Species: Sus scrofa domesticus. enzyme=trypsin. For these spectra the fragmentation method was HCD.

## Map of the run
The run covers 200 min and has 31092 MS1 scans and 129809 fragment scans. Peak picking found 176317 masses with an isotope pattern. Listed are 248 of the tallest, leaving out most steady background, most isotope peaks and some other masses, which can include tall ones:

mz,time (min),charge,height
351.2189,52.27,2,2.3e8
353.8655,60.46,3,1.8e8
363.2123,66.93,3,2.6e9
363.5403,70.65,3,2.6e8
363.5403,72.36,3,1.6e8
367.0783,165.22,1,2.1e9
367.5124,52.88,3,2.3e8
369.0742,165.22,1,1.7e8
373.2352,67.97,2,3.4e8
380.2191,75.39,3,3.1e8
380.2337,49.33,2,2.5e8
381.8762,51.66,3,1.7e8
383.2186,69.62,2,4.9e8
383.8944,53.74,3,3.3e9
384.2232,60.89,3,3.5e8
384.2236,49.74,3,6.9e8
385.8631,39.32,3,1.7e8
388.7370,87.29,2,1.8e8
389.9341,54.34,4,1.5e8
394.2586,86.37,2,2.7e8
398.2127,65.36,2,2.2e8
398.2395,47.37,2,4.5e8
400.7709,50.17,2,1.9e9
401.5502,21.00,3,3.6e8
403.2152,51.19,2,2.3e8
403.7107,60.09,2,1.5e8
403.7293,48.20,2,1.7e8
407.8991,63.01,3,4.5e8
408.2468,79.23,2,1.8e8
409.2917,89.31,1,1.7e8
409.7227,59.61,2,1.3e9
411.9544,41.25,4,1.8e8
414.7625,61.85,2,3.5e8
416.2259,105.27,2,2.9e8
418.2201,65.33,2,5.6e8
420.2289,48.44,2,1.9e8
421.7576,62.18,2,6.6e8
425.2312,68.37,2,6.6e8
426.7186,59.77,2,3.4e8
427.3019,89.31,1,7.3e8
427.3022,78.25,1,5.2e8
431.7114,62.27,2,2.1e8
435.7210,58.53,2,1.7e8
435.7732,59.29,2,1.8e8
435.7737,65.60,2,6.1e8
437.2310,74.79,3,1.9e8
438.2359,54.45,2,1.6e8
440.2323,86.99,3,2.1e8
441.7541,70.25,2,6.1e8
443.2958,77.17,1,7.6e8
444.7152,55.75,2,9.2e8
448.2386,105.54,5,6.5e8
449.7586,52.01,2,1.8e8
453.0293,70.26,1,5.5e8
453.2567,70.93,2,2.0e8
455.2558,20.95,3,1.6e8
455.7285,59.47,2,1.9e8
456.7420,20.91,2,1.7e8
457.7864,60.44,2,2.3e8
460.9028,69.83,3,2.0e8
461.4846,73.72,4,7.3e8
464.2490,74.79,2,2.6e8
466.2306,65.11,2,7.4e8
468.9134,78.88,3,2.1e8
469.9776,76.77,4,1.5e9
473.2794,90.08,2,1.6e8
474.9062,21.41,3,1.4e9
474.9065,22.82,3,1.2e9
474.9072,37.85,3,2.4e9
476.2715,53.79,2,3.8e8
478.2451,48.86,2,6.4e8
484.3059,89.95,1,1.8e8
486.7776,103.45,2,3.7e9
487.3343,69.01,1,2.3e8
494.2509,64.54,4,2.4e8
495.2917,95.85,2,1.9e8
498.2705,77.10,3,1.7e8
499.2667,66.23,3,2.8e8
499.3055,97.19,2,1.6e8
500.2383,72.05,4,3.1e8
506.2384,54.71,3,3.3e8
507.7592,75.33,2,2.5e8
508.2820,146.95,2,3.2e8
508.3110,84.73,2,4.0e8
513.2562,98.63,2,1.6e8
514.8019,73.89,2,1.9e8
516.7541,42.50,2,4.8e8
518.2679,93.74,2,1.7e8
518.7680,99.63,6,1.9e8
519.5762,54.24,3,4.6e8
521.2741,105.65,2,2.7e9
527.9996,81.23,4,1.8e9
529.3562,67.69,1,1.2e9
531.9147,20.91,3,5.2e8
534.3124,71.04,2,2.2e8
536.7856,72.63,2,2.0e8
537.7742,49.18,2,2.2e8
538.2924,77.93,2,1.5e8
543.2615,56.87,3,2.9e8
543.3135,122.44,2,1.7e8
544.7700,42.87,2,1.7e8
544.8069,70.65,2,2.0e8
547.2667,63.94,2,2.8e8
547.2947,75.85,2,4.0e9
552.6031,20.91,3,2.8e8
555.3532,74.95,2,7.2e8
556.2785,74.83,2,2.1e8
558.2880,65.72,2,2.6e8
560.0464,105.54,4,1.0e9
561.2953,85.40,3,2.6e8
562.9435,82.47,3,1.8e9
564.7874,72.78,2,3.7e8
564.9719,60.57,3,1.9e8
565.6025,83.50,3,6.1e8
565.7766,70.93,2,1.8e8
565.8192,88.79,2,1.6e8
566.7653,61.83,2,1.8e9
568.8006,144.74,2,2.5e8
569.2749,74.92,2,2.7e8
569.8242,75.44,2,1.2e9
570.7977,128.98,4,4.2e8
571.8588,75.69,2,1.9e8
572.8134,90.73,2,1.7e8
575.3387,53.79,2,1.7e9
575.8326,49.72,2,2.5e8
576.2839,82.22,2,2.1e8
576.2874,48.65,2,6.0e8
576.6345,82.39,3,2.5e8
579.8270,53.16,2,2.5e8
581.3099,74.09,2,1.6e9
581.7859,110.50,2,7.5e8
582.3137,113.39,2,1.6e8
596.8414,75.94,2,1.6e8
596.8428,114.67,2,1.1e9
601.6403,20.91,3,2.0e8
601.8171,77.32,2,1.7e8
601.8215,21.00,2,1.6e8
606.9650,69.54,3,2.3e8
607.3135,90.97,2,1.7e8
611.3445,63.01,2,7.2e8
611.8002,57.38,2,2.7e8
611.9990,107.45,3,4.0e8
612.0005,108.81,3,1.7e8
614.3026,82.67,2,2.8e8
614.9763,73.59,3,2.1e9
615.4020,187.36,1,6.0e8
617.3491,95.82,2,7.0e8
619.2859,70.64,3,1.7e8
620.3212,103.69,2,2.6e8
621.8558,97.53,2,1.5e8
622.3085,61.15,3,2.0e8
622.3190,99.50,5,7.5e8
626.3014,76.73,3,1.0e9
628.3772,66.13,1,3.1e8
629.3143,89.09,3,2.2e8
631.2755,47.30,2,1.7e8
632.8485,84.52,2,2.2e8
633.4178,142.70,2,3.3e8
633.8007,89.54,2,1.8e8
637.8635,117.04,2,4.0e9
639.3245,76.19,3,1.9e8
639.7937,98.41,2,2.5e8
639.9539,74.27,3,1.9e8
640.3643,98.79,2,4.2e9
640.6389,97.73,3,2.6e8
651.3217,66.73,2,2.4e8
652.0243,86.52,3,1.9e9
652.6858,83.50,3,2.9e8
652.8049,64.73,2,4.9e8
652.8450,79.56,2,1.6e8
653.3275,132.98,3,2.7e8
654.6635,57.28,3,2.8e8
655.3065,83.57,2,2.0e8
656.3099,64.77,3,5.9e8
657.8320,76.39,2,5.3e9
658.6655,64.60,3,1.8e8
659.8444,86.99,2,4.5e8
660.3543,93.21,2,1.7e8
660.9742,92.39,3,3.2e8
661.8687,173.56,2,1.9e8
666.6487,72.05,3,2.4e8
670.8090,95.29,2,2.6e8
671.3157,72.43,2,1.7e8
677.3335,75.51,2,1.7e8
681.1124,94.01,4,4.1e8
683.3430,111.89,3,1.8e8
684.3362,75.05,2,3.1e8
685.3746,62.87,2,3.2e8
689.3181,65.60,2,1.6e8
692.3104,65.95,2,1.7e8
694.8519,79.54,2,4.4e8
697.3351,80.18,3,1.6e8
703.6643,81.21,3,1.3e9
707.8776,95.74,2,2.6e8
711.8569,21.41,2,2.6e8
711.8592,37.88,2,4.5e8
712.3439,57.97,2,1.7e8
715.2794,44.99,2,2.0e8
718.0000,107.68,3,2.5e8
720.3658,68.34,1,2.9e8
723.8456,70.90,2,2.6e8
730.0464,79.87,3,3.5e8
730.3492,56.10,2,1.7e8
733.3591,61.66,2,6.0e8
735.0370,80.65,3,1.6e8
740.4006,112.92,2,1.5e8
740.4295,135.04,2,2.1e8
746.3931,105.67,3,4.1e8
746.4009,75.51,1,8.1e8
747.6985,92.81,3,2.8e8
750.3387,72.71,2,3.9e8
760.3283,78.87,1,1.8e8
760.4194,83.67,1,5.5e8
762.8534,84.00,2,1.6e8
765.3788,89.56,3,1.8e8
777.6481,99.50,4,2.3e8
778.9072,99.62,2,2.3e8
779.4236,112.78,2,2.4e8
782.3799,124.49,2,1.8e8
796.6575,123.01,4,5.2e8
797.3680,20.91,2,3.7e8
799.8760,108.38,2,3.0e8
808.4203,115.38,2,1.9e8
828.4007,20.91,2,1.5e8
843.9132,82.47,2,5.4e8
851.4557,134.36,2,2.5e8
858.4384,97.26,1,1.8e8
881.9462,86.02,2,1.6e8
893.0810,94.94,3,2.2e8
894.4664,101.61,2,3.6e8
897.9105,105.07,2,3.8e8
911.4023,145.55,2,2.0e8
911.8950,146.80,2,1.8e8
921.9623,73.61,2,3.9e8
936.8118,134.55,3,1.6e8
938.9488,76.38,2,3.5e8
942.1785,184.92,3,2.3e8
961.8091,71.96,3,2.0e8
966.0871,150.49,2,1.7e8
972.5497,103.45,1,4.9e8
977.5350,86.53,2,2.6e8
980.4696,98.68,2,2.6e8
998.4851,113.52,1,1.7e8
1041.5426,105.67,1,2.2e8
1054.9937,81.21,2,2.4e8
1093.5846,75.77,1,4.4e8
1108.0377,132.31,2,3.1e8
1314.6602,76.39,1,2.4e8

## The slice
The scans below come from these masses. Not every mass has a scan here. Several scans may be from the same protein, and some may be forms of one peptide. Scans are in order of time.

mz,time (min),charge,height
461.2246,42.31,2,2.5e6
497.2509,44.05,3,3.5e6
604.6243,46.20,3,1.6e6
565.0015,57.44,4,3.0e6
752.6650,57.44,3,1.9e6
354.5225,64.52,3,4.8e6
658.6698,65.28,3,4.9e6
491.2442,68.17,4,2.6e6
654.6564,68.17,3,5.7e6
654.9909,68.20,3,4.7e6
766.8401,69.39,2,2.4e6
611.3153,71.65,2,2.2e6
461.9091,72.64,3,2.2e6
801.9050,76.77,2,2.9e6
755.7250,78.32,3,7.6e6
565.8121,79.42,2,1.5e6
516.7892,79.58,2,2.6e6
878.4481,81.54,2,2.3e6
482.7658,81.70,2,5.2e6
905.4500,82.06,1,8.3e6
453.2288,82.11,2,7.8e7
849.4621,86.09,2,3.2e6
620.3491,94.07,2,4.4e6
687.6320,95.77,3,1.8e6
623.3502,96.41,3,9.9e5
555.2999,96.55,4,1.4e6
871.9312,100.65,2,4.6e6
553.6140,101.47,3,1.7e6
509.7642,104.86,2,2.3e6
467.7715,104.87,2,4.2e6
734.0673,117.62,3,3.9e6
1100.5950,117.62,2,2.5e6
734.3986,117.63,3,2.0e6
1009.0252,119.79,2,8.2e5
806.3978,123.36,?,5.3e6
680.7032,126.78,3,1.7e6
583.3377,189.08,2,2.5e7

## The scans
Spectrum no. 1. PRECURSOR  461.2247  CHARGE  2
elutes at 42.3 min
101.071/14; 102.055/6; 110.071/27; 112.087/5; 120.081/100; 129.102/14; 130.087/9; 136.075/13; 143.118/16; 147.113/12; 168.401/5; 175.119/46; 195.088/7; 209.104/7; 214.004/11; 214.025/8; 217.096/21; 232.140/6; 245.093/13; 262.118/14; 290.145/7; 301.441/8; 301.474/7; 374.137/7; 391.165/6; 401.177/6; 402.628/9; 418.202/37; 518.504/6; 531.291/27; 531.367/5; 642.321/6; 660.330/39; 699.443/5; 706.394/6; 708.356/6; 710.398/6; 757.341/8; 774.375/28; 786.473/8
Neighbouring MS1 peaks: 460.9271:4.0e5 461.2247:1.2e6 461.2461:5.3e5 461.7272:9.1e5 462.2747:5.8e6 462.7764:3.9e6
Marked peaks: 120.081 is Imm-F | 175.119 is y1 | 660.330 is y5 | 418.202 is y3 | 774.375 is y6 | 531.291 is y4 | 101.071 is Imm-Q | 262.118 is b2 | 245.093 is b2-NH3 | 757.341 is y6-NH3 | 374.137 is b3-NH3 | 290.145 is y2 | 391.165 is b3 | 401.177 is y3-NH3 | 642.321 is y5-H2O | 102.055 is Imm-E | 112.087 is Imm-R-NH3
Best hit: FNEIQDR
Reliability: secure
From: Microtubule-actin cross-linking factor 1 (A0A4X1VUT9)

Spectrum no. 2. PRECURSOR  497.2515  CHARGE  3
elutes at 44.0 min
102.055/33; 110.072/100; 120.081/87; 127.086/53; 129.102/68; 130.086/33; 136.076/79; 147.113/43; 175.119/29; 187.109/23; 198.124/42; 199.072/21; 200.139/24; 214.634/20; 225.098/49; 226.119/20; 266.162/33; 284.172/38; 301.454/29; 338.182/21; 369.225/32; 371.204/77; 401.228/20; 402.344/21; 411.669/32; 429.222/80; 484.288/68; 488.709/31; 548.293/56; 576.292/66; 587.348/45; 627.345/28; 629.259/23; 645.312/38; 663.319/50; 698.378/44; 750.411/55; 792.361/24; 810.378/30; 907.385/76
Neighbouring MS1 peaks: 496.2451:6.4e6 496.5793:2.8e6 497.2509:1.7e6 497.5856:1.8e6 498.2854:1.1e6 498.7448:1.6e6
Marked peaks: 110.072 is Imm-H | 120.081 is Imm-F | 429.222 is b4 | 371.204 is y3 | 907.385 is b8 | 129.102 is y1-H2O | 484.288 is y4 | 576.292 is b5 | 548.293 is a5 | 663.319 is b6 | 225.098 is internal SH | 698.378 is y6 | 147.113 is y1 | 645.312 is b6-H2O | 284.172 is y2 | 102.055 is Imm-E | 130.086 is y1-NH3 | 266.162 is y2-H2O | 792.361 is b7 | 338.182 is internal ISH | 401.228 is a4
Best hit: RQGSFSEDVISHK
Reliability: secure
From: Microtubule-actin cross-linking factor 1 (A0A4X1VUT9)

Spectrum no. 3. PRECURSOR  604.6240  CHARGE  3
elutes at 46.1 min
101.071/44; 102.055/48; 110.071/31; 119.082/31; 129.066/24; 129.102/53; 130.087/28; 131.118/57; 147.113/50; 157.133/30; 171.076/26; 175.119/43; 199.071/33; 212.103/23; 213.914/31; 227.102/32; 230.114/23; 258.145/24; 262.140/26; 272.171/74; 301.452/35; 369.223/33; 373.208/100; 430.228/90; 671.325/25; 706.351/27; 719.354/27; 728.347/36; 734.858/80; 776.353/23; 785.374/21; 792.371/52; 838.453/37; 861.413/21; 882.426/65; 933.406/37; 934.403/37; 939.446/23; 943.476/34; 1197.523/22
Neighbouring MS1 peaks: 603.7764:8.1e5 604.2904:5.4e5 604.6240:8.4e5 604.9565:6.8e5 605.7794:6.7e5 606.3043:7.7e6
Marked peaks: 373.208 is y3 | 129.102 is y1-H2O | 147.113 is y1 | 102.055 is Imm-E | 101.071 is a2 | 943.476 is y9 | 110.071 is Imm-H | 130.087 is y1-NH3 | 258.145 is y2-H2O | 129.066 is b2 | 776.353 is y15-H2O²⁺
Best hit: GALDTTDGHTGVNQAPEK picked at isotope +1
Reliability: probable
From: Microtubule-actin cross-linking factor 1 (A0A4X1VUT9)

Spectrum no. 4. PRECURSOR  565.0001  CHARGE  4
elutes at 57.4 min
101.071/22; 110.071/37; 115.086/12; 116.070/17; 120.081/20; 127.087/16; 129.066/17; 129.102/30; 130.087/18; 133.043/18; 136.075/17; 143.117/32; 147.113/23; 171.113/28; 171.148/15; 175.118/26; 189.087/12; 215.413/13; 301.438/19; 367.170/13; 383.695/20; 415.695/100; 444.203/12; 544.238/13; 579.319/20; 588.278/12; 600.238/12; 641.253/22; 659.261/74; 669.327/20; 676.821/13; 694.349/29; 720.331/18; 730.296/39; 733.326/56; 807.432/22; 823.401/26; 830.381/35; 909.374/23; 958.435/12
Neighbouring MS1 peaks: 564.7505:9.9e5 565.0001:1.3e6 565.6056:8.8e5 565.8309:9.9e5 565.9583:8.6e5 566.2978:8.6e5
Marked peaks: 659.261 is b5 | 730.296 is b6 | 129.102 is y1-H2O | 694.349 is y5 | 147.113 is y1 | 807.432 is y6 | 641.253 is b5-H2O | 101.071 is Imm-Q | 120.081 is Imm-F | 579.319 is y4 | 130.087 is y1-NH3 | 133.043 is Imm-C(cam) | 720.331 is y11²⁺ | 544.238 is b4 | 676.821 is y10²⁺ | 588.278 is y9-NH3²⁺
Best hit: EREEDASSC[Carbamidomethyl]QEQLDEFRK picked at isotope +1
Reliability: secure
From: Microtubule-actin cross-linking factor 1 (A0A4X1VUT9)

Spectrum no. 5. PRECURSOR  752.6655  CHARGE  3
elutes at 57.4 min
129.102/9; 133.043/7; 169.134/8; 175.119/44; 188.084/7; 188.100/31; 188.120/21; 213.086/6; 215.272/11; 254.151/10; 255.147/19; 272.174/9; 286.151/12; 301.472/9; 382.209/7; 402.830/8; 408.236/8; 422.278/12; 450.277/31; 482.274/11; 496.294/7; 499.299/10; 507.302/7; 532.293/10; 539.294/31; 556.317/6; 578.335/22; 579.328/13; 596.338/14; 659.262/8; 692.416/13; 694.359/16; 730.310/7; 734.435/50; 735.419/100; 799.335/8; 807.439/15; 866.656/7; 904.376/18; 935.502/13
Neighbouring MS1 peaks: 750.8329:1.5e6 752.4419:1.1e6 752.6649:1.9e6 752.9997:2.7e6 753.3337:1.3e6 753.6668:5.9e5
Marked peaks: 450.277 is y3 | 904.376 is b8 | 694.359 is y5 | 807.439 is y6 | 935.502 is y7 | 579.328 is y4 | 286.151 is b2 | 129.102 is y1-H2O | 799.335 is b7-H2O | 659.262 is b5 | 730.310 is b6 | 133.043 is Imm-C(cam)
Best hit: EREEDASSC[Carbamidomethyl]QEQLDEFRK
Reliability: secure
From: Microtubule-actin cross-linking factor 1 (A0A4X1VUT9)

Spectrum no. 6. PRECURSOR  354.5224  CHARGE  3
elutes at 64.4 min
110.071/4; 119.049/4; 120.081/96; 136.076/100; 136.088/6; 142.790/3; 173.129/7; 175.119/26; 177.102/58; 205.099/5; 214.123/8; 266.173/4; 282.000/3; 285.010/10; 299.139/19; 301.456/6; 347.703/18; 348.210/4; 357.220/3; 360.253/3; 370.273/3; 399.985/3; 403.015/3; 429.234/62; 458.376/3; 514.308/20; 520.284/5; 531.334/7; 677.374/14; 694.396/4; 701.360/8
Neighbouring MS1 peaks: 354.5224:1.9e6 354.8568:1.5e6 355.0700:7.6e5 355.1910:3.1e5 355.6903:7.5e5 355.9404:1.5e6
Marked peaks: 136.076 is Imm-Y | 120.081 is Imm-F | 429.234 is y6²⁺ | 177.102 is a2 | 175.119 is y1 | 514.308 is y4-NH3 | 347.703 is y5²⁺ | 677.374 is y5-NH3 | 531.334 is y4 | 520.284 is internal YSLR | 205.099 is b2 | 266.173 is y4²⁺ | 694.396 is y5
Best hit: GFYYSLRR
Reliability: secure
From: Microfibril-associated glycoprotein 4 (A0A8D1B3P6)

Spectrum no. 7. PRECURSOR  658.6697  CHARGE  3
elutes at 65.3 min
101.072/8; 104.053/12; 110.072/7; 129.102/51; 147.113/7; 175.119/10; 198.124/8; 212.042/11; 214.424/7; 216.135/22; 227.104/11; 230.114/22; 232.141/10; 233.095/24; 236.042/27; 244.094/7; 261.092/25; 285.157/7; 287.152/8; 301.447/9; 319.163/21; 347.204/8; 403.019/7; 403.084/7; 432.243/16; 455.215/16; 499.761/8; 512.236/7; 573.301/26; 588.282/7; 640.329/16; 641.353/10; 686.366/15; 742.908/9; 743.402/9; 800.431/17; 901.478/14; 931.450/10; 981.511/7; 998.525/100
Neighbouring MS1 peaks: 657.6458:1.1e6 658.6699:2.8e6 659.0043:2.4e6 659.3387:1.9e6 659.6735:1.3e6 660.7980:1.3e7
Marked peaks: 998.525 is y10 | 573.301 is y5 | 261.092 is b2 | 233.095 is a2 | 230.114 is y4-NH3²⁺ | 216.135 is internal SK | 800.431 is y8 | 686.366 is y14²⁺ | 901.478 is y9 | 104.053 is Imm-M | 227.104 is internal PE | 175.119 is y1 | 743.402 is y7 | 742.908 is y15²⁺ | 499.761 is y10²⁺ | 287.152 is y5²⁺ | 347.204 is y3 | 198.124 is internal SK-H2O | 101.072 is Imm-Q | 981.511 is y10-NH3
Best hit: METQLSASKPTGGLPETAR
Reliability: secure
From: Microtubule-actin cross-linking factor 1 (A0A4X1VUT9)

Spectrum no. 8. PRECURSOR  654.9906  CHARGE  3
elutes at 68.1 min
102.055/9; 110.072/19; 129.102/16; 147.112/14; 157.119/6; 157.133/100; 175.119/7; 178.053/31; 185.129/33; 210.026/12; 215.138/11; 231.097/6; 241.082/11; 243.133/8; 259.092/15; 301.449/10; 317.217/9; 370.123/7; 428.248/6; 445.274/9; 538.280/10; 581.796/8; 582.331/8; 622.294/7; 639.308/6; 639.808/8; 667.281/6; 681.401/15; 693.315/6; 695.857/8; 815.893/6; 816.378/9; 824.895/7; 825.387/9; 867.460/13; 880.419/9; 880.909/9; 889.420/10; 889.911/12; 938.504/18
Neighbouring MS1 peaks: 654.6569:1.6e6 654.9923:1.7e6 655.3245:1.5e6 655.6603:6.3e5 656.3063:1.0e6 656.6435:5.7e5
Marked peaks: 157.133 is a2 | 185.129 is b2 | 110.072 is Imm-H | 938.504 is y9 | 129.102 is y1-H2O | 259.092 is internal EE | 681.401 is y6 | 147.112 is y1 | 867.460 is y8 | 241.082 is internal EE-H2O | 215.138 is internal LE-CO | 538.280 is y10²⁺ | 889.420 is y16²⁺ | 880.909 is y16-NH3²⁺ | 445.274 is y4 | 880.419 is y16-H2O²⁺ | 102.055 is Imm-E | 816.378 is y15-NH3²⁺ | 317.217 is y3 | 582.331 is y5 | 581.796 is y11²⁺ | 695.857 is y13²⁺ | 639.808 is y12²⁺ isotope | 243.133 is internal LE | 824.895 is y15²⁺ | 231.097 is internal EE-CO | 639.308 is y12²⁺ | 428.248 is y4-NH3 | 815.893 is y15-H2O²⁺
Best hit: ALEEEIDSHAADVHQAVK picked at isotope +1
Reliability: secure
From: Microtubule-actin cross-linking factor 1 (A0A4X1VUT9)

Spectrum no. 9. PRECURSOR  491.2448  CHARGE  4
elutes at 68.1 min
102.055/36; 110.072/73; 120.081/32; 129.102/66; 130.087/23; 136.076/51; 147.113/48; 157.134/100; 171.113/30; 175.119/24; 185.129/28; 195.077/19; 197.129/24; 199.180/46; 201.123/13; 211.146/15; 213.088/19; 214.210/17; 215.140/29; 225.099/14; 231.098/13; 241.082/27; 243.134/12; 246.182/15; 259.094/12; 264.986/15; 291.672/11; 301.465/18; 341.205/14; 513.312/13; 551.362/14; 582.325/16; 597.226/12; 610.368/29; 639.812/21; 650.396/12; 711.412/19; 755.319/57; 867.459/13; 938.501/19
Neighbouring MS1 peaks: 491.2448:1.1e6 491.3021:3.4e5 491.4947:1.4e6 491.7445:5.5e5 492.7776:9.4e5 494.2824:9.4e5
Marked peaks: 157.134 is a2 | 110.072 is Imm-H | 129.102 is y1-H2O | 147.113 is y1 | 102.055 is Imm-E | 185.129 is b2 | 130.087 is y1-NH3 | 938.501 is y9 | 582.325 is y5 | 246.182 is y2 | 341.205 is y6²⁺ | 867.459 is y8 | 291.672 is y5²⁺
Best hit: ALEEEIDSHAADVHQAVK
Reliability: probable
From: Microtubule-actin cross-linking factor 1 (A0A4X1VUT9)

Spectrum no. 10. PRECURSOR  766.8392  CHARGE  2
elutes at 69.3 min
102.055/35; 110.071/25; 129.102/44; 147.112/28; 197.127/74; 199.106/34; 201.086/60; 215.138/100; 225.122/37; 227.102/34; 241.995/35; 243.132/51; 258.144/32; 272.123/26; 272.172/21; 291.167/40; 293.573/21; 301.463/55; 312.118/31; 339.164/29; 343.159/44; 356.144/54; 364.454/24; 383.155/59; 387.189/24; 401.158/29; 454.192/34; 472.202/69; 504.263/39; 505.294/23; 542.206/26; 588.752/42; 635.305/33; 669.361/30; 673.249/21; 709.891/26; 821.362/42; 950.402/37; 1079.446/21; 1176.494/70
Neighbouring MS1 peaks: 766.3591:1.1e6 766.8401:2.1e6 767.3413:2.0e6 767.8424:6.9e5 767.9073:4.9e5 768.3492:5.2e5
Marked peaks: 215.138 is a2 | 1176.494 is y10 | 356.144 is internal PEE | 243.132 is b2 | 129.102 is y1-H2O | 588.752 is y10²⁺ | 821.362 is y7 | 504.263 is y4 | 950.402 is y8 | 225.122 is b2-H2O | 102.055 is a1 | 635.305 is y5 | 258.144 is y2-H2O | 339.164 is b3-H2O | 147.112 is y1 | 542.206 is internal PEEGE | 387.189 is y3-H2O | 1079.446 is y9
Best hit: ELNPEEGEMVEEK
Reliability: secure
From: Microtubule-actin cross-linking factor 1 (A0A4X1VUT9)

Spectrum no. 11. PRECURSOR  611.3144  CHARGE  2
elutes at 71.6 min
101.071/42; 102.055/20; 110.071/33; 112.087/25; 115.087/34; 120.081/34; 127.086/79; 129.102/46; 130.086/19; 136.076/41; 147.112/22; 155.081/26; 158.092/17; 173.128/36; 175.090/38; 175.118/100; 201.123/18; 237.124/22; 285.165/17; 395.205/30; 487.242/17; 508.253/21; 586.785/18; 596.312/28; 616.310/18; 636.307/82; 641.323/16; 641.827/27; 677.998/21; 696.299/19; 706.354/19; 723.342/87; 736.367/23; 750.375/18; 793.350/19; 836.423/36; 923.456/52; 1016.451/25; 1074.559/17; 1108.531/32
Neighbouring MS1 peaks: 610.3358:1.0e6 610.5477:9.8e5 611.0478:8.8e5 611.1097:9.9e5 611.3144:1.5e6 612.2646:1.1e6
Marked peaks: 175.118 is y1 | 723.342 is y6 | 636.307 is y5 | 923.456 is y8 | 101.071 is Imm-Q | 836.423 is y7 | 1108.531 is y10 | 112.087 is Imm-R-NH3 | 158.092 is y1-NH3
Best hit: IGQSLSSLTC[Carbamidomethyl]R
Reliability: secure
From: Microtubule-actin cross-linking factor 1 (A0A4X1VUT9)

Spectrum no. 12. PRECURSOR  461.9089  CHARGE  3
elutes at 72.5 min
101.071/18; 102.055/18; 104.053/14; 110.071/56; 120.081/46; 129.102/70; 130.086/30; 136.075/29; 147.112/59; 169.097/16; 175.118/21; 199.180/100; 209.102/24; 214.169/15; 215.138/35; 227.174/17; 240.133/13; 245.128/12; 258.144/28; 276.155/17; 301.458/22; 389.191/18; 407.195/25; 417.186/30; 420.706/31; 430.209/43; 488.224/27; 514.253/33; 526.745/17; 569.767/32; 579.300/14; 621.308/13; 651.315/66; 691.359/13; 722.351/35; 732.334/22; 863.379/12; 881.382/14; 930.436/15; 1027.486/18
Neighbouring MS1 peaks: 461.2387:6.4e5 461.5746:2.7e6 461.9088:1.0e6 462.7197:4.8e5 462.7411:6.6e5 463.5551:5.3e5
Marked peaks: 199.180 is a2 | 129.102 is y1-H2O | 651.315 is y5 | 147.112 is y1 | 110.071 is Imm-H | 120.081 is Imm-F | 430.209 is y7²⁺ | 722.351 is y6 | 514.253 is y9²⁺ | 569.767 is y10-H2O²⁺ | 130.086 is y1-NH3 | 258.144 is y2-H2O | 407.195 is y3 | 209.102 is internal AH | 102.055 is Imm-E | 227.174 is b2 | 276.155 is y2 | 169.097 is internal PA | 104.053 is Imm-M | 621.308 is internal PAHAPF | 245.128 is internal PF
Best hit: IIEPAHAPFMEK picked at isotope +1
Reliability: secure
From: Microtubule-actin cross-linking factor 1 (A0A4X1VUT9)

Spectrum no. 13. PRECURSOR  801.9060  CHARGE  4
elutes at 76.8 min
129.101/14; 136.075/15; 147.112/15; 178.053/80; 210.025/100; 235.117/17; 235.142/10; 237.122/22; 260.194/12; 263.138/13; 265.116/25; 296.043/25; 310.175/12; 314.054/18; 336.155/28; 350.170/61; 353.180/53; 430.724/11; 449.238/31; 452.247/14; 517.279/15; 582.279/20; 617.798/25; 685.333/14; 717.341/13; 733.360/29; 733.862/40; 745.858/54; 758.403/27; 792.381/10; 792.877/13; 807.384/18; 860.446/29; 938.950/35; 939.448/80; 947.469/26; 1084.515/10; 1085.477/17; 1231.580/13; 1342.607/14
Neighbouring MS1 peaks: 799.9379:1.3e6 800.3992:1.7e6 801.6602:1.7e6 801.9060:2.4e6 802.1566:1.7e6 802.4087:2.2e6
Marked peaks: 745.858 is b13²⁺ | 860.446 is y8 | 947.469 is y9 | 617.798 is b10²⁺ | 582.279 is b9²⁺ | 807.384 is b6 | 147.112 is y1 | 129.101 is y1-H2O | 685.333 is y14-NH3²⁺ | 717.341 is b12²⁺ | 430.724 is y8²⁺
Best hit: RQQHEQLNEAAQGILTGPGEVSPSSSQVQK picked at isotope +1
Reliability: probable
From: Microtubule-actin cross-linking factor 1 (A0A4X1VUT9)

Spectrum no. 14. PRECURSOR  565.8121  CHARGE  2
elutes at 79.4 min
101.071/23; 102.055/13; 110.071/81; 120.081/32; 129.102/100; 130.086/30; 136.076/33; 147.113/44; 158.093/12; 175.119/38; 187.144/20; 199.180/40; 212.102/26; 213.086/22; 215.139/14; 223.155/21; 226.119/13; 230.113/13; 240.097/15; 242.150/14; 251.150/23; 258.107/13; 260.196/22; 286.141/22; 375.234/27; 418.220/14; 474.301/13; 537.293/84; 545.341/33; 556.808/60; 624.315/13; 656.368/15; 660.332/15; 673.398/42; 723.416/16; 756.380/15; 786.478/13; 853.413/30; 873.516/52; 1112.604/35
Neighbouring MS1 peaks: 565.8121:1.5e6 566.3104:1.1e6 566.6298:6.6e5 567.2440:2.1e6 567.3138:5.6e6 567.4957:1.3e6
Marked peaks: 556.808 is parent-H2O²⁺ | 873.516 is y8 | 673.398 is y6 | 175.119 is y1 | 545.341 is y5 | 375.234 is y3 | 101.071 is a1 | 240.097 is b2-H2O | 756.380 is b7 | 656.368 is y6-NH3 | 786.478 is y7 | 102.055 is Imm-E | 230.113 is a2 | 258.107 is b2 | 474.301 is y4 | 158.093 is y1-NH3
Best hit: QESLQAVLSR
Reliability: secure
From: Microtubule-actin cross-linking factor 1 (A0A4X1VUT9)

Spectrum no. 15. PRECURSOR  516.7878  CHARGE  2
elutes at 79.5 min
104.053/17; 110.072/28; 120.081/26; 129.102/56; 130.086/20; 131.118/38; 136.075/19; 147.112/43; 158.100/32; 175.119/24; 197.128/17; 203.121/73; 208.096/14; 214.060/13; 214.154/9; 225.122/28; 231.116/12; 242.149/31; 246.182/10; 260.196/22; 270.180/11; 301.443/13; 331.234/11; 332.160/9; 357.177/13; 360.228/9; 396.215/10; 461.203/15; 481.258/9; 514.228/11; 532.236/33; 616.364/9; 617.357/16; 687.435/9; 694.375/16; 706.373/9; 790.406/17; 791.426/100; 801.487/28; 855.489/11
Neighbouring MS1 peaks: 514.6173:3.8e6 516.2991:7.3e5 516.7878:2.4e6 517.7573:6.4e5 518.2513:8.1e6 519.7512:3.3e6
Marked peaks: 791.426 is y7 | 129.102 is y1-H2O | 147.112 is y1 | 532.236 is internal PSFEA | 242.149 is b2 | 225.122 is b2-NH3 | 120.081 is Imm-F | 260.196 is y2 | 130.086 is y1-NH3 | 694.375 is y6 | 461.203 is internal PSFE | 331.234 is y3 | 396.215 is y7²⁺ | 214.154 is a2 | 332.160 is internal PSF
Best hit: LQPSFEALK
Reliability: secure
From: Microtubule-actin cross-linking factor 1 (A0A4X1VUT9)

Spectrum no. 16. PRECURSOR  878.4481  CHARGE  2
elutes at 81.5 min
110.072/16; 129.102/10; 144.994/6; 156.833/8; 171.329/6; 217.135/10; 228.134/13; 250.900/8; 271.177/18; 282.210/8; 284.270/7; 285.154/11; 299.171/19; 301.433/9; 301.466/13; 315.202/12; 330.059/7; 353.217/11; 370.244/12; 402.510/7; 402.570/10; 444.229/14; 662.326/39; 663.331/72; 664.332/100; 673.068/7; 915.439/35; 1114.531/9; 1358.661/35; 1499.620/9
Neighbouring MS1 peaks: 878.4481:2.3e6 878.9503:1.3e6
Marked peaks: 1358.661 is y13 | 915.439 is y9 | 299.171 is b4 | 271.177 is a4 | 228.134 is b3 | 315.202 is y3 | 285.154 is internal GGAV | 129.102 is y1-H2O | 1114.531 is y11
Best hit: LGGAVPFAQPEGSTEPAK
Reliability: probable
From: AP2-associated protein kinase 1 (A0A8D1M863)

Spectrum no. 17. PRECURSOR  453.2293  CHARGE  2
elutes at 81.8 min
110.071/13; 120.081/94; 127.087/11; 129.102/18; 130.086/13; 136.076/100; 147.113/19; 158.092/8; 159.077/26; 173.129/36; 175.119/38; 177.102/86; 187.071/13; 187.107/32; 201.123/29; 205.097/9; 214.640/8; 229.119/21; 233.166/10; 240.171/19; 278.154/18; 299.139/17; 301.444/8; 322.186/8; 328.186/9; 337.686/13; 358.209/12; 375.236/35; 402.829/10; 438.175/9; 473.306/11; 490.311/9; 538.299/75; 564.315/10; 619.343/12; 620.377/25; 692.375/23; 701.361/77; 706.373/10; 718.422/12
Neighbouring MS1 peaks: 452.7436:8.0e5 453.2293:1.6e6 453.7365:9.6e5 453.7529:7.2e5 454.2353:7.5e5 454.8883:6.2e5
Against scan 6, this peptide measures about 156.10 Da lighter. Recurring here: that scan's b2 and y1. Shifted by that mass: that scan's y4 to 375.236 (y3 here), y5 to 538.299 (y4 here).
Marked peaks: 136.076 is Imm-Y | 120.081 is Imm-F | 177.102 is a2 | 701.361 is y5 | 538.299 is y4 | 175.119 is y1 | 173.129 is internal SL-CO | 375.236 is y3 | 201.123 is internal SL | 358.209 is y3-NH3 | 205.097 is b2 | 158.092 is y1-NH3
Best hit: GFYYSLR
Reliability: probable
From: Microfibril-associated glycoprotein 4 (A0A8D1B3P6)

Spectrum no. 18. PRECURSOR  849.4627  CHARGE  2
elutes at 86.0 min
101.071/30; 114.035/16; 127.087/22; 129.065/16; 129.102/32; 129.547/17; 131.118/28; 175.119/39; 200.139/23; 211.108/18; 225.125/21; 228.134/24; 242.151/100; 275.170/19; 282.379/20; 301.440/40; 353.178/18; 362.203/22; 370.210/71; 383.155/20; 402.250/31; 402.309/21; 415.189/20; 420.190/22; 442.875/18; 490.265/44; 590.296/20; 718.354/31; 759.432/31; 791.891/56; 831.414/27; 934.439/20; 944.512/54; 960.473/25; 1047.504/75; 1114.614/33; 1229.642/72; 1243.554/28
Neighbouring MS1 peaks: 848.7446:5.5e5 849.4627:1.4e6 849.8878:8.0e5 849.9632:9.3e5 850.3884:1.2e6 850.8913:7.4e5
Marked peaks: 242.151 is b2 | 1229.642 is y13 | 370.210 is b3 | 944.512 is y10 | 490.265 is y5 | 1114.614 is y12 | 129.102 is y1-H2O | 759.432 is y8 | 101.071 is Imm-Q | 228.134 is internal GLG | 362.203 is y4 | 225.125 is b2-NH3 | 275.170 is y3 | 353.178 is b3-NH3
Best hit: LQQVN[Deamidated]GLGQGLVQSAGK
Reliability: probable
From: Microtubule-actin cross-linking factor 1 (A0A4X1VUT9)

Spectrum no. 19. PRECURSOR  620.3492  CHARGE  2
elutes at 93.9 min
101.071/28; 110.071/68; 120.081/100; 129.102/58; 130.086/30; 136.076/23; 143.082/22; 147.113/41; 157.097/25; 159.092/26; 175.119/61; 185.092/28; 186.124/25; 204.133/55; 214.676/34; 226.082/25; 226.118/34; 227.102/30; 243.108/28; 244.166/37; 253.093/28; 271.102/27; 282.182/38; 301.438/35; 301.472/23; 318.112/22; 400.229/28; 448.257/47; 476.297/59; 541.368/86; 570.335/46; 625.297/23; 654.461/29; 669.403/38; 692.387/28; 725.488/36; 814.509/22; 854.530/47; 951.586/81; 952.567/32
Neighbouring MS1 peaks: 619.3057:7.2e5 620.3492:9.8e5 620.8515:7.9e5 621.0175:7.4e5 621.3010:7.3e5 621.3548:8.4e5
Marked peaks: 541.368 is y5 | 951.586 is y9 | 476.297 is y9²⁺ | 129.102 is y1-H2O | 854.530 is y8 | 147.113 is y1 | 282.182 is internal ALP | 725.488 is y7 | 130.086 is y1-NH3 | 654.461 is y6 | 271.102 is b4-H2O
Best hit: GGSSPEALPALLK
Reliability: secure
From: Microtubule-actin cross-linking factor 1 (A0A4X1VUT9)

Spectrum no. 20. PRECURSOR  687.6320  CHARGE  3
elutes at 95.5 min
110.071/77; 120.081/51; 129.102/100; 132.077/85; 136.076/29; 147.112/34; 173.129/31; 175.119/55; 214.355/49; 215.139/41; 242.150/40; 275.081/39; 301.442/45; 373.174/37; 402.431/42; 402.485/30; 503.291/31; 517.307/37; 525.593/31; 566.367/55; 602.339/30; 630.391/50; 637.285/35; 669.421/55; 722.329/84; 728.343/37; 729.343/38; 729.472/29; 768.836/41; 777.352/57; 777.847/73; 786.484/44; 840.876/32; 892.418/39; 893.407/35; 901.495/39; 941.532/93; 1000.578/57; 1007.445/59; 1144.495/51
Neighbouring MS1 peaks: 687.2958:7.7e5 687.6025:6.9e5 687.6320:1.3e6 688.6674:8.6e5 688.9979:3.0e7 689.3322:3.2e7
Marked peaks: 722.329 is y12²⁺ | 110.071 is Imm-H | 777.847 is y13-NH3²⁺ | 1007.445 is y8 | 777.352 is y13-H2O²⁺ | 175.119 is y1 | 1144.495 is y9 | 892.418 is y7 | 275.081 is b2 | 893.407 is y15²⁺ | 503.291 is y4
Best hit: NC[Carbamidomethyl]DVQGLEHDMEEINTR picked at isotope +1
Reliability: secure
From: Microtubule-actin cross-linking factor 1 (A0A4X1VUT9)

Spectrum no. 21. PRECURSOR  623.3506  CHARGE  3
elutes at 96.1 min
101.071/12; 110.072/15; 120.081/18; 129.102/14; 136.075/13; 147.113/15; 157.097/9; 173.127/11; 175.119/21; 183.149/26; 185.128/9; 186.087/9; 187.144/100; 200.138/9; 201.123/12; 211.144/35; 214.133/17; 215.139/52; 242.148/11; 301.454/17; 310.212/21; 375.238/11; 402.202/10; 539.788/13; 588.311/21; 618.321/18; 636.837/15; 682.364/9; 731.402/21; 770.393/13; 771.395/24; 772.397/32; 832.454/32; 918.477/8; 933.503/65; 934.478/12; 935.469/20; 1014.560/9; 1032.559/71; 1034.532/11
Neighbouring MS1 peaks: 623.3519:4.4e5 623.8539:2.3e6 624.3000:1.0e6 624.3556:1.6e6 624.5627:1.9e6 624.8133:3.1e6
Marked peaks: 588.311 is y10²⁺ | 175.119 is y1 | 636.837 is y11²⁺ | 110.072 is Imm-H | 539.788 is y9²⁺ | 101.071 is Imm-Q | 682.364 is y5
Best hit: GLIAQLPPPAIDHEQLR
Reliability: probable
From: Microtubule-actin cross-linking factor 1 (A0A4X1VUT9)
Probable second peptide in the scan: TIVTTLQDSIR/2 at m/z 623.86, with 215.139 is b2 | 618.321 is y5 | 731.402 is y6 | 832.454 is y7 | 933.503 is y8

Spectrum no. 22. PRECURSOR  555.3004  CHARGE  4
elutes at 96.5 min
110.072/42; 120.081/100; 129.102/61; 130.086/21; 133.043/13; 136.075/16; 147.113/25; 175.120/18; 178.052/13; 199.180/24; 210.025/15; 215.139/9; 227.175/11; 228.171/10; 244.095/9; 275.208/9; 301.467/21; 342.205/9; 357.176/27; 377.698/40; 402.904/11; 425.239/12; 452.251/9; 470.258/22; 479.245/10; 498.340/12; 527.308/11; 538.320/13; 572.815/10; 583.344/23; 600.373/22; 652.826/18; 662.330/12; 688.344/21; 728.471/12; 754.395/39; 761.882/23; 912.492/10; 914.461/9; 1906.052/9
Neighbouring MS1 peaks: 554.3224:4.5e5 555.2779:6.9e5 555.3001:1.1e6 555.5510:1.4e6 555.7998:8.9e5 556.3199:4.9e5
Marked peaks: 120.081 is Imm-F | 129.102 is y1-H2O | 357.176 is internal LGAD | 147.113 is y1 | 199.180 is a2 | 761.882 is y13²⁺ | 583.344 is b6 | 470.258 is b5 | 600.373 is y5 | 688.344 is y12²⁺ | 130.086 is y1-NH3 | 652.826 is y11²⁺ | 133.043 is Imm-C(cam) | 728.471 is y6 | 227.175 is b2 | 572.815 is y10²⁺ | 228.171 is internal VK | 914.461 is b17-NH3²⁺ | 275.208 is y2 | 452.251 is b5-H2O
Best hit: ILGADLIFAC[Carbamidomethyl]GETEKPEVKK
Reliability: secure
From: Microtubule-actin cross-linking factor 1 (A0A4X1VUT9)

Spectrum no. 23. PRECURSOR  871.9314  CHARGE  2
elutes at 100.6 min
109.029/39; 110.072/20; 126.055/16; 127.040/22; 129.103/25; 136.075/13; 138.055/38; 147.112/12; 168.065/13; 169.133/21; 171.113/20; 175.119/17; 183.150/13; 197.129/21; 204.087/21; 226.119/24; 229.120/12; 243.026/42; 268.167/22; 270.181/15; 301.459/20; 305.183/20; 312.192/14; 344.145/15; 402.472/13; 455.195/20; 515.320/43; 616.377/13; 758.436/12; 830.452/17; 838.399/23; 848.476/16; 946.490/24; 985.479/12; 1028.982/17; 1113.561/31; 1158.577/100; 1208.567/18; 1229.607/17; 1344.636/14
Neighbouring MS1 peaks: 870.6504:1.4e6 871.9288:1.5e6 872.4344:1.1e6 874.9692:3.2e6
Marked peaks: 1158.577 is y11 | 946.490 is y9 | 171.113 is b2 | 1229.607 is y12 | 175.119 is y1 | 344.145 is internal VED | 270.181 is b3 | 1344.636 is y13 | 616.377 is y5
Best hit: GLVEDAPDGSDASQLLR
Reliability: secure
From: Microtubule-actin cross-linking factor 1 (A0A4X1VUT9)

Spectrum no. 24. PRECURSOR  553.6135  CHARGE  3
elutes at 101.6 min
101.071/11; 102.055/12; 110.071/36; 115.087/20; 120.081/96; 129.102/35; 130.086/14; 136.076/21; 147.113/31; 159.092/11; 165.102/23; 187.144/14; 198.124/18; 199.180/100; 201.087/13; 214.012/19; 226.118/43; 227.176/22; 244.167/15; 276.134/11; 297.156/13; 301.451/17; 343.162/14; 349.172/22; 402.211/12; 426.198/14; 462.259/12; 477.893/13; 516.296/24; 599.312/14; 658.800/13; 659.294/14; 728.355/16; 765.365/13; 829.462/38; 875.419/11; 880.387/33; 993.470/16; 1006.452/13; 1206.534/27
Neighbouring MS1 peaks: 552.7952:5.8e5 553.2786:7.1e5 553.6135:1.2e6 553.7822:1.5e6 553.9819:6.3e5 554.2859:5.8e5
Marked peaks: 199.180 is a2 | 120.081 is Imm-F | 226.118 is internal PQ | 110.071 is Imm-H | 129.102 is y1-H2O | 147.113 is y1 | 1206.534 is y10 | 349.172 is y3 | 227.176 is b2 | 198.124 is internal PQ-CO | 728.355 is y6 | 426.198 is internal PQAE | 659.294 is y11-NH3²⁺ | 130.086 is y1-NH3 | 599.312 is y5 | 658.800 is y11-H2O²⁺ | 201.087 is internal AE | 297.156 is internal PQA | 477.893 is y12³⁺ | 1006.452 is y8 | 102.055 is Imm-E | 462.259 is y4 | 101.071 is Imm-Q | 875.419 is y7
Best hit: LLPQAEMFEHLSDK picked at isotope +1
Reliability: secure
From: Microtubule-actin cross-linking factor 1 (A0A4X1VUT9)

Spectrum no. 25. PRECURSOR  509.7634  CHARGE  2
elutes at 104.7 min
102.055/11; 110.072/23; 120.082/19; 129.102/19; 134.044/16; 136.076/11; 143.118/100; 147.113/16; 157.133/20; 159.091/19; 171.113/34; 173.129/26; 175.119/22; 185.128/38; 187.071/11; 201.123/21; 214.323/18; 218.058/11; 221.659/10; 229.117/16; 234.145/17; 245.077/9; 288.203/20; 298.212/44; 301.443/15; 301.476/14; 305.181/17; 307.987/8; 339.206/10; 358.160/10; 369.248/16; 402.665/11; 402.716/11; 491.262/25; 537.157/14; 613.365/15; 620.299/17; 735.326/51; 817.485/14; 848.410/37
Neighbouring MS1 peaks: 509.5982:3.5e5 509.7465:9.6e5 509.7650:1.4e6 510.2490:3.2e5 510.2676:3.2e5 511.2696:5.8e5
Marked peaks: 143.118 is a2 | 735.326 is y6 | 848.410 is y7 | 171.113 is b2 | 491.262 is y4 | 129.102 is y1-H2O | 159.091 is Imm-W | 620.299 is y5 | 234.145 is y2 | 305.181 is y3 | 147.113 is y1 | 102.055 is Imm-E | 358.160 is internal LDE
Best hit: GLLDEWASK
Reliability: secure
From: Microtubule-actin cross-linking factor 1 (A0A4X1VUT9)

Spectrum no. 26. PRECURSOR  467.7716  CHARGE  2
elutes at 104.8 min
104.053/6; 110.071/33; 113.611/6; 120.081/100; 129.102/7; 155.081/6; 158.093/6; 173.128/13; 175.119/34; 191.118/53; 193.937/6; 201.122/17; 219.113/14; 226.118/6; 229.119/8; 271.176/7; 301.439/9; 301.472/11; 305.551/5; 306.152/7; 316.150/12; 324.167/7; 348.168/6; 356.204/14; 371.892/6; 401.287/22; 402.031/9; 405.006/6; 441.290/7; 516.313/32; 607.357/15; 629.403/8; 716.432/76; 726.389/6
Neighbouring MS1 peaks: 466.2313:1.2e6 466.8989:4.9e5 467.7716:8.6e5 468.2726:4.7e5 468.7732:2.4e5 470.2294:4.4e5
Marked peaks: 120.081 is Imm-F | 716.432 is y6 | 191.118 is a2 | 175.119 is y1 | 516.313 is y4 | 401.287 is y3 | 201.122 is internal SI | 219.113 is b2 | 173.128 is internal SI-CO | 316.150 is internal SID | 229.119 is internal ID | 629.403 is y5 | 271.176 is y2-NH3 | 158.093 is y1-NH3
Best hit: AFSIDIIR
Reliability: secure
From: Microtubule-actin cross-linking factor 1 (A0A4X1VUT9)

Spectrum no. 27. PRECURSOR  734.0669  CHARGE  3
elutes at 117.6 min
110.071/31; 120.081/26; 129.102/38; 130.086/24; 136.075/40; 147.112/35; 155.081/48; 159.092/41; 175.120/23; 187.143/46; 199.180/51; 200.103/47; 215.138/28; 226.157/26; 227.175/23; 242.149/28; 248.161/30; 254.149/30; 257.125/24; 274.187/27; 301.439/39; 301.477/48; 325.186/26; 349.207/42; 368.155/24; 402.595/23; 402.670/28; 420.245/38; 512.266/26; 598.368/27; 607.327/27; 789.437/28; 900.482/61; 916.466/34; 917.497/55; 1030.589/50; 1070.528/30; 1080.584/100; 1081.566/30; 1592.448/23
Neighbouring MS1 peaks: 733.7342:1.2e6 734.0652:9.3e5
Marked peaks: 900.482 is y8-NH3 | 917.497 is y8 | 199.180 is a2 | 1030.589 is y9 | 349.207 is y3 | 420.245 is y4 | 129.102 is y1-H2O | 147.112 is y1 | 916.466 is b9 | 248.161 is y2 | 1070.528 is b11 | 254.149 is internal PGV | 789.437 is y7 | 512.266 is b5-H2O | 130.086 is y1-NH3 | 227.175 is b2
Best hit: LLSDTIASDPGVLQQQLATTK picked at isotope +1
Reliability: secure
From: Microtubule-actin cross-linking factor 1 (A0A4X1VUT9)

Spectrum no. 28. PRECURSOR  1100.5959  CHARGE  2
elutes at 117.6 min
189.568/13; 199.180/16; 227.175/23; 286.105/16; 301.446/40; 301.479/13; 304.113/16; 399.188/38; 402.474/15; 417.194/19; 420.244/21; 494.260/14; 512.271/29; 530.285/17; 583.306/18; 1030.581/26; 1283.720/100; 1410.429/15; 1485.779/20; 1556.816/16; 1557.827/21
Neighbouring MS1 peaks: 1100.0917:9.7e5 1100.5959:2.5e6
Marked peaks: 1283.720 is y12 | 512.271 is b5-H2O | 1030.581 is y9 | 227.175 is b2 | 1557.827 is y15 isotope | 420.244 is y4 | 1485.779 is y14 | 417.194 is internal LSDT | 304.113 is internal SDT | 199.180 is a2 | 1556.816 is y15
Best hit: LLSDTIASDPGVLQQQLATTK picked at isotope +1
Reliability: probable
From: Microtubule-actin cross-linking factor 1 (A0A4X1VUT9)

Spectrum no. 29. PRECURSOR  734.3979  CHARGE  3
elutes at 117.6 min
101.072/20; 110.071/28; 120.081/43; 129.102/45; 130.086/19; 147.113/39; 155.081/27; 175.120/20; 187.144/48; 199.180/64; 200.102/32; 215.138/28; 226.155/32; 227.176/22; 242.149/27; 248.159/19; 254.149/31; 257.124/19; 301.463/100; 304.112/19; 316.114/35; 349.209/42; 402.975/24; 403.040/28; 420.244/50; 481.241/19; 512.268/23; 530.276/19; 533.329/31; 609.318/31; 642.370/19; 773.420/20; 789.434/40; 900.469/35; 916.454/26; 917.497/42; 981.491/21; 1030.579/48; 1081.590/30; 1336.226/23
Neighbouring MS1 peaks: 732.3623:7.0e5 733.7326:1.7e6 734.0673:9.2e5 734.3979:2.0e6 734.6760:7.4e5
Marked peaks: 199.180 is a2 | 420.244 is y4 | 1030.579 is y9 | 187.144 is internal TI-CO | 129.102 is y1-H2O | 349.209 is y3 | 917.497 is y8 | 789.434 is y7 | 147.113 is y1 | 900.469 is y8-NH3 | 533.329 is y5 | 254.149 is internal PGV | 215.138 is internal TI | 242.149 is internal LQ | 155.081 is internal PG | 916.454 is b9 | 512.268 is b5-H2O | 227.176 is b2 | 101.072 is Imm-Q | 257.124 is internal QQ | 530.276 is b5 | 642.370 is y12²⁺ | 130.086 is y1-NH3 | 304.112 is internal SDT | 248.159 is y2
Best hit: LLSDTIASDPGVLQQQLATTK picked at isotope +2
Reliability: secure
From: Microtubule-actin cross-linking factor 1 (A0A4X1VUT9)

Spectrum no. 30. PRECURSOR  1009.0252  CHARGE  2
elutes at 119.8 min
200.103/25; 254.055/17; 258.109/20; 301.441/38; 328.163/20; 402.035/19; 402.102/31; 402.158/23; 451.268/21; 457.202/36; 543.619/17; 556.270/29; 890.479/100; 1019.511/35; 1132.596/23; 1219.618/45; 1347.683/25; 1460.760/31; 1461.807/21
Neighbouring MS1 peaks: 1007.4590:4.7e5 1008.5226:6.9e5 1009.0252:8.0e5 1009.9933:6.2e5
Marked peaks: 890.479 is y7 | 1219.618 is y10 | 457.202 is b4 | 1019.511 is y8 | 1460.760 is y12 | 556.270 is b5 | 200.103 is b2 | 1347.683 is y11 | 1132.596 is y9 | 451.268 is y3 | 328.163 is b3 | 258.109 is internal QE
Best hit: AQQEVLQSLEPQVDYLR picked at isotope +1
Reliability: secure
From: Microtubule-actin cross-linking factor 1 (A0A4X1VUT9)

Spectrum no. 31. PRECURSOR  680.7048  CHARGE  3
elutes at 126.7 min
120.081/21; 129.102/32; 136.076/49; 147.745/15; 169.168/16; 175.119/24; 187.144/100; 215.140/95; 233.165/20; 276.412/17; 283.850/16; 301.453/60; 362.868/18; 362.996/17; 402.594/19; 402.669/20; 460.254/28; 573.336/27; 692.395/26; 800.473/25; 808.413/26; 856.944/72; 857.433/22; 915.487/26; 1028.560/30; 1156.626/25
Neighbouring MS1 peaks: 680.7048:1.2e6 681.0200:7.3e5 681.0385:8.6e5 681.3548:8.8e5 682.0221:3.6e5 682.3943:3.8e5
Marked peaks: 187.144 is a2 | 215.140 is b2 | 856.944 is y15²⁺ | 1028.560 is y9 | 460.254 is y4 | 573.336 is y5 | 808.413 is y14²⁺ | 915.487 is y8 | 800.473 is y7 | 175.119 is y1
Best hit: TLLPDDTQKLDNLLGEVR
Reliability: secure
From: Microtubule-actin cross-linking factor 1 (A0A4X1VUT9)

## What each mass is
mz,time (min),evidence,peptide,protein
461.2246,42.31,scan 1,FNEIQDR,Microtubule-actin cross-linking factor 1 (A0A4X1VUT9)
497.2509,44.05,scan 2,RQGSFSEDVISHK,Microtubule-actin cross-linking factor 1 (A0A4X1VUT9)
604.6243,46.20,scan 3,GALDTTDGHTGVNQAPEK picked at isotope +1,Microtubule-actin cross-linking factor 1 (A0A4X1VUT9)
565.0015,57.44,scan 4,EREEDASSC[Carbamidomethyl]QEQLDEFRK picked at isotope +1,Microtubule-actin cross-linking factor 1 (A0A4X1VUT9)
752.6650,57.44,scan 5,EREEDASSC[Carbamidomethyl]QEQLDEFRK,Microtubule-actin cross-linking factor 1 (A0A4X1VUT9)
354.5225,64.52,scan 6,GFYYSLRR,Microfibril-associated glycoprotein 4 (A0A8D1B3P6)
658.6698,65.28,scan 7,METQLSASKPTGGLPETAR,Microtubule-actin cross-linking factor 1 (A0A4X1VUT9)
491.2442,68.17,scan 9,ALEEEIDSHAADVHQAVK,Microtubule-actin cross-linking factor 1 (A0A4X1VUT9)
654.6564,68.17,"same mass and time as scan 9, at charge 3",ALEEEIDSHAADVHQAVK,Microtubule-actin cross-linking factor 1 (A0A4X1VUT9)
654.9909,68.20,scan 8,ALEEEIDSHAADVHQAVK picked at isotope +1,Microtubule-actin cross-linking factor 1 (A0A4X1VUT9)
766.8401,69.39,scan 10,ELNPEEGEMVEEK,Microtubule-actin cross-linking factor 1 (A0A4X1VUT9)
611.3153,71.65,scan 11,IGQSLSSLTC[Carbamidomethyl]R,Microtubule-actin cross-linking factor 1 (A0A4X1VUT9)
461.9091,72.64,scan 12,IIEPAHAPFMEK picked at isotope +1,Microtubule-actin cross-linking factor 1 (A0A4X1VUT9)
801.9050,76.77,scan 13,RQQHEQLNEAAQGILTGPGEVSPSSSQVQK picked at isotope +1,Microtubule-actin cross-linking factor 1 (A0A4X1VUT9)
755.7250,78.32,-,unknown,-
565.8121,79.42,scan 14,QESLQAVLSR,Microtubule-actin cross-linking factor 1 (A0A4X1VUT9)
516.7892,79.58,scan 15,LQPSFEALK,Microtubule-actin cross-linking factor 1 (A0A4X1VUT9)
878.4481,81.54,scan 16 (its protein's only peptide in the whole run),LGGAVPFAQPEGSTEPAK,AP2-associated protein kinase 1 (A0A8D1M863) (rests on one peptide)
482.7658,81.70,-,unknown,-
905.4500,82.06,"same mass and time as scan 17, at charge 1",GFYYSLR,Microfibril-associated glycoprotein 4 (A0A8D1B3P6)
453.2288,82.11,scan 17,GFYYSLR,Microfibril-associated glycoprotein 4 (A0A8D1B3P6)
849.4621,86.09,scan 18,LQQVN[Deamidated]GLGQGLVQSAGK,Microtubule-actin cross-linking factor 1 (A0A4X1VUT9)
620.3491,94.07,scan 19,GGSSPEALPALLK,Microtubule-actin cross-linking factor 1 (A0A4X1VUT9)
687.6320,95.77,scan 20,NC[Carbamidomethyl]DVQGLEHDMEEINTR picked at isotope +1,Microtubule-actin cross-linking factor 1 (A0A4X1VUT9)
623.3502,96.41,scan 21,GLIAQLPPPAIDHEQLR,Microtubule-actin cross-linking factor 1 (A0A4X1VUT9)
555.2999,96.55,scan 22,ILGADLIFAC[Carbamidomethyl]GETEKPEVKK,Microtubule-actin cross-linking factor 1 (A0A4X1VUT9)
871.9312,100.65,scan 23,GLVEDAPDGSDASQLLR,Microtubule-actin cross-linking factor 1 (A0A4X1VUT9)
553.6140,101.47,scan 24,LLPQAEMFEHLSDK picked at isotope +1,Microtubule-actin cross-linking factor 1 (A0A4X1VUT9)
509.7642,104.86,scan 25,GLLDEWASK,Microtubule-actin cross-linking factor 1 (A0A4X1VUT9)
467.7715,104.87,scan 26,AFSIDIIR,Microtubule-actin cross-linking factor 1 (A0A4X1VUT9)
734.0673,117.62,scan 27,LLSDTIASDPGVLQQQLATTK picked at isotope +1,Microtubule-actin cross-linking factor 1 (A0A4X1VUT9)
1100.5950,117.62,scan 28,LLSDTIASDPGVLQQQLATTK picked at isotope +1,Microtubule-actin cross-linking factor 1 (A0A4X1VUT9)
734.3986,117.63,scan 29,LLSDTIASDPGVLQQQLATTK picked at isotope +2,Microtubule-actin cross-linking factor 1 (A0A4X1VUT9)
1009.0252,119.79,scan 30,AQQEVLQSLEPQVDYLR picked at isotope +1,Microtubule-actin cross-linking factor 1 (A0A4X1VUT9)
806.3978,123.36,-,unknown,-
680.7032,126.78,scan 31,TLLPDDTQKLDNLLGEVR,Microtubule-actin cross-linking factor 1 (A0A4X1VUT9)
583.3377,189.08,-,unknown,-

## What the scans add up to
- Scans 1, 2, 3, 4, 5, 7, 8, 9, 10, 11, 12, 13, 14, 15, 18, 19, 20, 21, 22, 23, 24, 25, 26, 27, 28, 29, 30 and 31: 24 peptides of Microtubule-actin cross-linking factor 1 (A0A4X1VUT9). These scans cover residues 3738-3755, 3862-3887, 3976-3996, 4170-4183, 4268-4285, 4322-4330, 4408-4417, 4582-4611, 5010-5026, 5031-5047, 5242-5275, 5449-5477, 5494-5500, 5776-5783, 5861-5877, 5909-5921, 6001-6009, 6123-6142, 6408-6426, 6679-6696 and 7005-7016 of its 7511 residues.
- Scans 6 and 17: 2 peptides of Microfibril-associated glycoprotein 4 (A0A8D1B3P6). These scans cover residues 304-311 of its 319 residues.